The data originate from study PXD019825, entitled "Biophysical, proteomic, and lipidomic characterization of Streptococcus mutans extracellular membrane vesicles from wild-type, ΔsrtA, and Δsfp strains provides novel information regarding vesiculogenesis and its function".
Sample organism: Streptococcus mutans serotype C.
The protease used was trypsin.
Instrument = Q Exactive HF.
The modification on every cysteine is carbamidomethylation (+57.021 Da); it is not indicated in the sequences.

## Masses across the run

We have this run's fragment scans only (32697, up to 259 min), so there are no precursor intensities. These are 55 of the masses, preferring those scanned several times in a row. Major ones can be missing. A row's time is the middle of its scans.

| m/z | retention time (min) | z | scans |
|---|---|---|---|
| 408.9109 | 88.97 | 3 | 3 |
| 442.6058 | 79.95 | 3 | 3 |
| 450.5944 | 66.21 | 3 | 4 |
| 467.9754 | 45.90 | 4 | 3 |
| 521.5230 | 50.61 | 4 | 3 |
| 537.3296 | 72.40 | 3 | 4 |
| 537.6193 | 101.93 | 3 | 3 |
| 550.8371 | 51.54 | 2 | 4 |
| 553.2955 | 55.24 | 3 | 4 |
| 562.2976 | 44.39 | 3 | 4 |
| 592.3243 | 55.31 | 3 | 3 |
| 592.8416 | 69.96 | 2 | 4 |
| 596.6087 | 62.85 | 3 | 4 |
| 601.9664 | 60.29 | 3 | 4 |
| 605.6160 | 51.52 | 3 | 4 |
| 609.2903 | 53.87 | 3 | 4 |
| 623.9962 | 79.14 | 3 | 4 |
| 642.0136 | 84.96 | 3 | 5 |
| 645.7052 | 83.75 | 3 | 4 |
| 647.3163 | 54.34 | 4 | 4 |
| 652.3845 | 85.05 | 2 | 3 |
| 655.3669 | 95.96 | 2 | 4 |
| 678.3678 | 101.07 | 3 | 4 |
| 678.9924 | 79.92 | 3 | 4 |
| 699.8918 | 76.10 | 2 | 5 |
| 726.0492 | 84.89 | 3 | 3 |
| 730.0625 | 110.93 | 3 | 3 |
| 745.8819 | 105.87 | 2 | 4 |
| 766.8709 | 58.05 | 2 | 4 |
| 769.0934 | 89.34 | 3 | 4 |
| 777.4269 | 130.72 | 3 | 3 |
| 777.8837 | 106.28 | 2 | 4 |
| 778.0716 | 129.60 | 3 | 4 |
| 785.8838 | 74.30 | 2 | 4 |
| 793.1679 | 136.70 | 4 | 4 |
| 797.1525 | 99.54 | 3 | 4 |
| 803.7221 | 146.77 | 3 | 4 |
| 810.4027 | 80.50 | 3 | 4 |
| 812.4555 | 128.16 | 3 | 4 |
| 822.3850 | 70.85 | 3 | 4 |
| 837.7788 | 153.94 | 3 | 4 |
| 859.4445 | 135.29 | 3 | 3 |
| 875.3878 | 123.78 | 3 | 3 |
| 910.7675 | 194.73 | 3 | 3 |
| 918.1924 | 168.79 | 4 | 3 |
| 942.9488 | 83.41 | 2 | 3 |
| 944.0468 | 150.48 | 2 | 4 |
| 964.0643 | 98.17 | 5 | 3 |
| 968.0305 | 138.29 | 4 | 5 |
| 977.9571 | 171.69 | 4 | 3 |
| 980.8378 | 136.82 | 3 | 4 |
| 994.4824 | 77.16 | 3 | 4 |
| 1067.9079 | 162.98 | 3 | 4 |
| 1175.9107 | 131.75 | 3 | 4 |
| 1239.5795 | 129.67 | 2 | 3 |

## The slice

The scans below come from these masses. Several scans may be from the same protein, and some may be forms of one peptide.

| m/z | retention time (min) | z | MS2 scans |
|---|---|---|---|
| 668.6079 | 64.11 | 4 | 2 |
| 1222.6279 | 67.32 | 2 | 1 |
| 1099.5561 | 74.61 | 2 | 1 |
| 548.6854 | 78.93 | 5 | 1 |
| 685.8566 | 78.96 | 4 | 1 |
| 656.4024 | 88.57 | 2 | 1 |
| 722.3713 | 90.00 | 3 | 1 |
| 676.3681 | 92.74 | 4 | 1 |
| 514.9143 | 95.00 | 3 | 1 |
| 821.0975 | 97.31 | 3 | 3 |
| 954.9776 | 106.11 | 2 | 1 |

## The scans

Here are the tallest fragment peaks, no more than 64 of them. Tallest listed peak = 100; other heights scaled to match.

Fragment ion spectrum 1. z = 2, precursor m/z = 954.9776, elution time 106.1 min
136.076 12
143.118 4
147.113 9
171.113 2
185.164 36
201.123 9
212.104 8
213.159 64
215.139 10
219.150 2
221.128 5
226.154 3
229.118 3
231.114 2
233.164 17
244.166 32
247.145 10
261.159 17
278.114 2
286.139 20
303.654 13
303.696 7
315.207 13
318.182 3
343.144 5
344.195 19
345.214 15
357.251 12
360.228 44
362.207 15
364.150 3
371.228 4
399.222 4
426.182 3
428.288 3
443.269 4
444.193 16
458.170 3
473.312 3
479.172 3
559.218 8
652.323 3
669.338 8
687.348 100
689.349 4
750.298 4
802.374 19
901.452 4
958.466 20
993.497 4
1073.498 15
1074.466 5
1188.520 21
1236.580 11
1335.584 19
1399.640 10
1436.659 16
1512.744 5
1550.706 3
Assigned peaks: y1 +K = 147.113; y2 +P = 244.166; y3 +T = 345.214; y6 +PNM = 687.348; y7 +D = 802.374; y8 +V = 901.452; y9 +G = 958.466; y10 +D = 1073.498; y11 +D = 1188.520; y12 +F = 1335.584; b2 +LV = 213.159; b3 +F = 360.228; b4 +L = 473.312; y2-18 = 226.154; y6-18 = 669.338; a2 = 185.164; internal PN = 212.104; internal LT = 215.139; internal VF-28 = 219.150; internal FL-28 = 233.164; internal VF = 247.145; internal FL = 261.159; internal PNM = 343.144; internal FLT-18 = 344.195; internal FLT = 362.207; internal TFD = 364.150; internal PNMT = 444.193; internal DPNM = 458.170
Matches: {"LVFLTFDDGVDPNMTPK": "almost certain"}
Protein: Polysaccharide deacetylase (IGS65_004880, A0AAX1K139)

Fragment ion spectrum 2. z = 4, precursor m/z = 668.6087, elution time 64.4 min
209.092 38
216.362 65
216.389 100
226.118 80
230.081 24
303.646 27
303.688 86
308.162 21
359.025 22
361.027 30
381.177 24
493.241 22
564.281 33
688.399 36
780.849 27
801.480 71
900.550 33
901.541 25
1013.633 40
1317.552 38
Assigned peaks: y6 = 688.399; y7 +I = 801.480; y8 +V = 900.550; y9 +I = 1013.633; b2-17 = 226.118
Matches: {"NKPTFTPHTDTGDFVIVINAEKVK": "about even"}
Protein: Large ribosomal subunit protein uL13 (rplM, A0AAX1K2P0), if the peptide is right

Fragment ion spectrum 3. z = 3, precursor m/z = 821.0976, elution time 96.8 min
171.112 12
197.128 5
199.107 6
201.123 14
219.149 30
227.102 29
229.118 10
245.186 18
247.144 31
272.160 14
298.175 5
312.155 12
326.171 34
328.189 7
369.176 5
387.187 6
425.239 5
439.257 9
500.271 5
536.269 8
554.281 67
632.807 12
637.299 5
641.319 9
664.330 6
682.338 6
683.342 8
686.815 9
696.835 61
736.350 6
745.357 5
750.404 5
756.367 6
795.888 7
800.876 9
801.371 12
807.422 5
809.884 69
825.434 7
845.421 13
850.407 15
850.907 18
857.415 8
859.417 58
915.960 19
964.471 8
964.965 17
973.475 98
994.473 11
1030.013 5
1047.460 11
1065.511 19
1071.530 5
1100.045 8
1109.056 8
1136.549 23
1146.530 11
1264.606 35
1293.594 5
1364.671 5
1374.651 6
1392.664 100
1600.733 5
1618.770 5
Assigned peaks: y2 +LI = 245.186; b2 +VF = 247.144; b7 = 756.367; b8 +T = 857.415; b9 +H = 994.473; b10 +A = 1065.511; b11 +A = 1136.549; b12 +Q = 1264.606; b12^2+ = 632.807; b13 +Q = 1392.664; b13^2+ = 696.835; b14^2+ +P = 745.357; b15 +E = 1618.770; b15^2+ = 809.884; b16^2+ +V = 859.417; b17^2+ +L = 915.960; b18^2+ +D = 973.475; b19^2+ +I = 1030.013; b21^2+ +TG = 1109.056; b13-18 = 1374.651; b15-18^2+ = 800.876; b15-17^2+ = 801.371; b16-18^2+ = 850.407; b16-17^2+ = 850.907; b18-18^2+ = 964.471; b18-17^2+ = 964.965; b20-18^2+ = 1071.530; b21-18^2+ = 1100.045; a2 = 219.149; a13 = 1364.671; internal GL = 171.112; internal PE-28 = 199.107; internal EV-28 = 201.123; internal PE = 227.102; internal EV = 229.118; internal ITG = 272.160; internal PEV = 326.171; internal VLD = 328.189; internal DITG = 387.187; internal PEVL = 439.257; internal PEVLD = 554.281
Matches: {"VFVGSEHTHAAQQPEVLDITGLI": "almost certain"}
Protein: Large ribosomal subunit protein uL13 (rplM, A0AAX1K2P0)

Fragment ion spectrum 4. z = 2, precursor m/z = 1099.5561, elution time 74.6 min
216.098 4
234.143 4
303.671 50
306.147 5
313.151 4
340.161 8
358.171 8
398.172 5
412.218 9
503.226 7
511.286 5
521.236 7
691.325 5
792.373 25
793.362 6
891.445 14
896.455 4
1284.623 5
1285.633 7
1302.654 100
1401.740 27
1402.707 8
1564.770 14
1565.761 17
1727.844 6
Assigned peaks: y2 +SK = 234.143; y6 = 691.325; y7 +T = 792.373; y8 +V = 891.445; y12 = 1302.654; y13 +V = 1401.740; y14 +Y = 1564.770; y15 +Y = 1727.844; b8 = 896.455; y12-18 = 1284.623; y12-17 = 1285.633; internal SQ = 216.098; internal AAY = 306.147; internal PSQ = 313.151; internal SQAA = 358.171; internal AYY = 398.172; internal VPSQ = 412.218; internal PSQVV = 511.286; y14 iso1 = 1565.761
Matches: {"ISQAAYYVPSQVVTNDDLSK": "highly likely"}
Protein: Beta-ketoacyl-[acyl-carrier-protein] synthase III (fabH, Q8DSN2)

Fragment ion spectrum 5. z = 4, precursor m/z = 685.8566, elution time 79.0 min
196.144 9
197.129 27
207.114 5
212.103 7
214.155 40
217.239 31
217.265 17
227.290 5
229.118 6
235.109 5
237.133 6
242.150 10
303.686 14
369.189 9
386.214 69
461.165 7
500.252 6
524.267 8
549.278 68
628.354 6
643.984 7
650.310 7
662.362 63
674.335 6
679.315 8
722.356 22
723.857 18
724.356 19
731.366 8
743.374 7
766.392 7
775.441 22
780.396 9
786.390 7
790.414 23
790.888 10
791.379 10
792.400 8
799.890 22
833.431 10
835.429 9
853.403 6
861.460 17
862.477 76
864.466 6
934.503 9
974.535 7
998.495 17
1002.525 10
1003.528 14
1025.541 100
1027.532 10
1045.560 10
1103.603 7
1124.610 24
Assigned peaks: y3 +PNR = 386.214; y4 +Y = 549.278; y5 +L = 662.362; y6 +L = 775.441; y7 +S = 862.477; y8 +Y = 1025.541; y9 +V = 1124.610; y22^3+ = 833.431; b2 +QI = 242.150; b10-17 = 1003.528; b14-17^2+ = 731.366; b15-17^2+ = 799.890; a2 = 214.155; internal SF-28 = 207.114; internal PN = 212.103; internal SF = 235.109; internal HV = 237.133
Matches: {"QITEGHALGIHSFSHVYSLLYPNR picked at isotope +1": "highly likely"}
Protein: Polysaccharide deacetylase (IGS65_004880, A0AAX1K139)

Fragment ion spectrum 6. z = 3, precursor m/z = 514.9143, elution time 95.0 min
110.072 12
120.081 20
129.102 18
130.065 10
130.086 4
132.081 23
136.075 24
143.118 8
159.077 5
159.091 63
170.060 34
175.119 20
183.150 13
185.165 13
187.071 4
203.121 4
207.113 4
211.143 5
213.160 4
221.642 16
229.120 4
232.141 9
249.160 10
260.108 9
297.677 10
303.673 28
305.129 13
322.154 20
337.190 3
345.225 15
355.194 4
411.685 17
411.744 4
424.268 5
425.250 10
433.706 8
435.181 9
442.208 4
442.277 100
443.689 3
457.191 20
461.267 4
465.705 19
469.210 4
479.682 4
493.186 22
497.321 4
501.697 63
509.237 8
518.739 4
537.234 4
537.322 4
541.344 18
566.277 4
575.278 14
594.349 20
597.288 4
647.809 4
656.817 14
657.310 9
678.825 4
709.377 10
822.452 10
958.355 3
Assigned peaks: y1 +R = 175.119; y2 +G = 232.141; y3 +L = 345.225; y4 +P = 442.277; y4^2+ = 221.642; y5 +V = 541.344; y8^2+ +ATD(ca) = 433.706; y11^2+ +IVD = 597.288; y12^2+ +Y = 678.825; y4-18 = 424.268; y4-17 = 425.250; a2 = 322.154; precursor-17^3+ = 509.237; Imm-Y = 136.075; Imm-W = 159.091
Matches: {"WYIVDATDVPLGR, carrying a calcium ion in place of two protons (+37.947 Da) at an undetermined site": "highly likely"}
Protein: Large ribosomal subunit protein uL13 (rplM, A0AAX1K2P0)

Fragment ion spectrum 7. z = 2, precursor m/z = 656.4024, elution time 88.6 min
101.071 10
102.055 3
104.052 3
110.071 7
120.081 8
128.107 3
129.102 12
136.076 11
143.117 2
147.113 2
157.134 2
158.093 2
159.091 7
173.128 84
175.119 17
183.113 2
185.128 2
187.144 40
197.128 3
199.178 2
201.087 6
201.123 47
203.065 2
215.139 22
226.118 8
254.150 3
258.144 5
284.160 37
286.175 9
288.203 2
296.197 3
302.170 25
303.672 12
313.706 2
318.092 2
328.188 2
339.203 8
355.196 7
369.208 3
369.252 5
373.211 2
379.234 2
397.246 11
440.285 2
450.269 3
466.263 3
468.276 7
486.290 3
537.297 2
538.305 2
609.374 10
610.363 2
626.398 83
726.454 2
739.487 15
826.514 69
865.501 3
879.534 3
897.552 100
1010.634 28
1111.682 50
Assigned peaks: y1 +R = 175.119; y2 +I = 288.203; y5 +PQI = 626.398; y6 +L = 739.487; y7 +S = 826.514; y8 +A = 897.552; y9 +L = 1010.634; y10 +T = 1111.682; b2 +TV = 201.123; b3 +T = 302.170; b5 +LA = 486.290; y1-17 = 158.093; y5-17 = 609.374; y8-18 = 879.534; b2-18 = 183.113; b3-18 = 284.160; b4-18 = 397.246; b5-18 = 468.276; a2 = 173.128; internal LA-28 = 157.134; internal LA = 185.128; internal TL-28 = 187.144; internal TL-18 = 197.128; internal TL = 215.139; internal PQ = 226.118; internal TLA = 286.175; internal LPQ = 339.203; internal TLAS = 373.211; Imm-Q = 101.071
Matches: {"TVTLASLPQIIR": "almost certain"}
Protein: Polysaccharide deacetylase (IGS65_004880, A0AAX1K139)

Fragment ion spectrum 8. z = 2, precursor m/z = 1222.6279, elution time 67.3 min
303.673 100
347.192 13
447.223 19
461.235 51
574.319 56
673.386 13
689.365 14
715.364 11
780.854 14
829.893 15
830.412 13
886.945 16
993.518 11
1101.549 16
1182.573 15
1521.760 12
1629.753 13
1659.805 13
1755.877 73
Assigned peaks: y3 +AEK = 347.192; y4 +N = 461.235; y5 +I = 574.319; y6 +V = 673.386; y16 = 1755.877; y20^2+ = 1101.549; b6 = 689.365; b15^2+ = 829.893; internal PTFT = 447.223
Matches: {"NKPTFTPHTDTGDFVIVINAEK": "highly likely"}
Protein: Large ribosomal subunit protein uL13 (rplM, A0AAX1K2P0)

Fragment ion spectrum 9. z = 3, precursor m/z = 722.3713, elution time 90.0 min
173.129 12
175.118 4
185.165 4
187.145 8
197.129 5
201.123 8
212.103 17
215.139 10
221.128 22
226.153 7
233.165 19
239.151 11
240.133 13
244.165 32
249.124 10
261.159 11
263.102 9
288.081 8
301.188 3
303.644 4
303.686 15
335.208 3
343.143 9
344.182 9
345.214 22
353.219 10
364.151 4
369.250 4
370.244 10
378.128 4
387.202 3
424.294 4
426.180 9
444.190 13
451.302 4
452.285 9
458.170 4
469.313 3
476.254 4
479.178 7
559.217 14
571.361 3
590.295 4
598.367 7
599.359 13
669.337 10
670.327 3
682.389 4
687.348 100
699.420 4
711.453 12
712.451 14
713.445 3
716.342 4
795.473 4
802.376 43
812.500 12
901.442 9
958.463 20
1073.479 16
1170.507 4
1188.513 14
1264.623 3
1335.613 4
Relative to scan 1, this peptide measures about 256.15 Da heavier. Shared peaks include that scan's y2, y3, y6, y7, y8, y9 and y11. Moved by the same mass: scan 1's b2 to 469.313 (b4 here).
Assigned peaks: y2 +PK = 244.165; y3 +T = 345.214; y4 +M = 476.254; y5 +N = 590.295; y6 +P = 687.348; y7 +D = 802.376; y8 +V = 901.442; y9 +G = 958.463; y11 +DD = 1188.513; b3 +QKL = 370.244; b4 +V = 469.313; y6-18 = 669.337; y6-17 = 670.327; y11-18 = 1170.507; b2-18 = 239.151; b2-17 = 240.133; b3-17 = 353.219; b4-18 = 451.302; b4-17 = 452.285; b4-18^2+ = 226.153; b5-18 = 598.367; b5-17 = 599.359; b6-18 = 711.453; b7-18 = 812.500; internal LT-28 = 187.145; internal LT-18 = 197.129; internal PN = 212.103; internal LT = 215.139; internal TF-28 = 221.128; internal FL-28 = 233.165; internal TF = 249.124; internal FL = 261.159; internal FD = 263.102; internal DDG = 288.081; internal PNM = 343.143; internal TFD = 364.151; internal FDD = 378.128; internal PNMT = 444.190; internal DPNM = 458.170; internal TFDD = 479.178
Matches: {"QKLVFLTFDDGVDPNMTPK": "almost certain"}
Protein: Polysaccharide deacetylase (IGS65_004880, A0AAX1K139)

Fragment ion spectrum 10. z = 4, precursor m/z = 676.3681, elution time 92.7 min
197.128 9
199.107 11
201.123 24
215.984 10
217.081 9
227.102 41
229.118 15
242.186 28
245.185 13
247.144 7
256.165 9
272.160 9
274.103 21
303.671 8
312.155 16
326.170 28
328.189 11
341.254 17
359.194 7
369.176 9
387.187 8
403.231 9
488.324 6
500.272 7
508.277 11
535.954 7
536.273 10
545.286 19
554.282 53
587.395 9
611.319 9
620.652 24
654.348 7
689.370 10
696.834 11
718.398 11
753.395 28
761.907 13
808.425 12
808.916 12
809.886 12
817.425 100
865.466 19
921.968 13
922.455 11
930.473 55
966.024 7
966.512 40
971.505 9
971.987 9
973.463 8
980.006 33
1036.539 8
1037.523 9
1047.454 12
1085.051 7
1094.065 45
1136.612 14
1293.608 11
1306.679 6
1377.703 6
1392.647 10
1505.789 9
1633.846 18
Relative to scan 3, this peptide measures about 241.17 Da heavier. The peaks in common include scan 3's y2. Moved by the same mass, divided by the ion's charge: that scan's b2 to 488.324 (b4 here), b10 to 1306.679 (b12 here), b12 to 1505.789 (b14 here), b12^2+ to 753.395 (b14^2+ here), b13 to 1633.846 (b15 here).
Assigned peaks: y2 +LI = 245.185; b2 +LK = 242.186; b3 +V = 341.254; b4 +F = 488.324; b5 +V = 587.395; b12 = 1306.679; b13^2+ +A = 689.370; b14 +Q = 1505.789; b14^2+ = 753.395; b15 +Q = 1633.846; b15^2+ = 817.425; b15^3+ = 545.286; b17^2+ +PE = 930.473; b17^3+ = 620.652; b18^2+ +V = 980.006; b19^2+ +L = 1036.539; b20^2+ +D = 1094.065; b15-18^2+ = 808.425; b15-17^2+ = 808.916; b17-17^2+ = 921.968; b18-17^2+ = 971.505; b20-18^2+ = 1085.051; internal PE-28 = 199.107; internal EV-28 = 201.123; internal SE = 217.081; internal PE = 227.102; internal EV = 229.118; internal VF = 247.144; internal ITG = 272.160; internal GSE = 274.103; internal PEV = 326.170; internal VLD = 328.189; internal DITG = 387.187; internal VFVG = 403.231; internal PEVLD = 554.282
Matches: {"LKVFVGSEHTHAAQQPEVLDITGLI": "almost certain"}
Protein: Large ribosomal subunit protein uL13 (rplM, A0AAX1K2P0)

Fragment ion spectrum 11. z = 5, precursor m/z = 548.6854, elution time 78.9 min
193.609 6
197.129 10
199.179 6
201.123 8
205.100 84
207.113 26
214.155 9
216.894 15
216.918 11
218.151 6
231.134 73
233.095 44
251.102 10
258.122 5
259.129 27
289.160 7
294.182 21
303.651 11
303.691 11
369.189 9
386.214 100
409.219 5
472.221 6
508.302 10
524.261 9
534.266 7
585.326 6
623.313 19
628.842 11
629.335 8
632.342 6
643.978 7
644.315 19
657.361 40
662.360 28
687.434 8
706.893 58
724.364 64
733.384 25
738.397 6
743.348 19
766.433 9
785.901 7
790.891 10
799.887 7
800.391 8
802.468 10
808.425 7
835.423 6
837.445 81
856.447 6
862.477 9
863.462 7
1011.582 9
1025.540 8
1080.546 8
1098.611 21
Assigned peaks: y2 +NR = 289.160; y3 +P = 386.214; y3^2+ = 193.609; y5 +LY = 662.360; y7 +SL = 862.477; y8 +Y = 1025.540; b15-17^2+ = 799.887; a2 = 214.155; b15-17^2+ iso1 = 800.391
Matches: {"QITEGHALGIHSFSHVYSLLYPNR": "highly likely"}
Protein: Polysaccharide deacetylase (IGS65_004880, A0AAX1K139)

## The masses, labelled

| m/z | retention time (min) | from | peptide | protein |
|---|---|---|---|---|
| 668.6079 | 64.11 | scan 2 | NKPTFTPHTDTGDFVIVINAEKVK (uncertain) | rplM, if the peptide is right |
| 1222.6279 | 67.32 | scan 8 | NKPTFTPHTDTGDFVIVINAEK | rplM |
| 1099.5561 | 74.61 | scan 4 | ISQAAYYVPSQVVTNDDLSK | fabH |
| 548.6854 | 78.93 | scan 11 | QITEGHALGIHSFSHVYSLLYPNR | Polysaccharide deacetylase (A0AAX1K139) |
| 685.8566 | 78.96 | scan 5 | QITEGHALGIHSFSHVYSLLYPNR picked at isotope +1 | Polysaccharide deacetylase (A0AAX1K139) |
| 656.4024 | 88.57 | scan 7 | TVTLASLPQIIR | Polysaccharide deacetylase (A0AAX1K139) |
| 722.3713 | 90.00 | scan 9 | QKLVFLTFDDGVDPNMTPK | Polysaccharide deacetylase (A0AAX1K139) |
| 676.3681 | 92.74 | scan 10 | LKVFVGSEHTHAAQQPEVLDITGLI | rplM |
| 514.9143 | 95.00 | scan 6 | WYIVDATDVPLGR + a calcium ion in place of two protons (+37.947 Da) (site open) | rplM |
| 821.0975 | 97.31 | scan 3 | VFVGSEHTHAAQQPEVLDITGLI | rplM |
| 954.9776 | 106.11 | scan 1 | LVFLTFDDGVDPNMTPK | Polysaccharide deacetylase (A0AAX1K139) |

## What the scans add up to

- Scans 1, 5, 7, 9 and 11: 4 peptides of Polysaccharide deacetylase (IGS65_004880, A0AAX1K139). These scans cover residues 106-124, 156-179 and 287-298 of its 311 residues.
- Scans 3, 6, 8 and 10: 4 peptides of Large ribosomal subunit protein uL13 (rplM, A0AAX1K2P0). These scans cover residues 17-29, 42-63 and 124-148 of its 148 residues. Scan 2 may belong here too.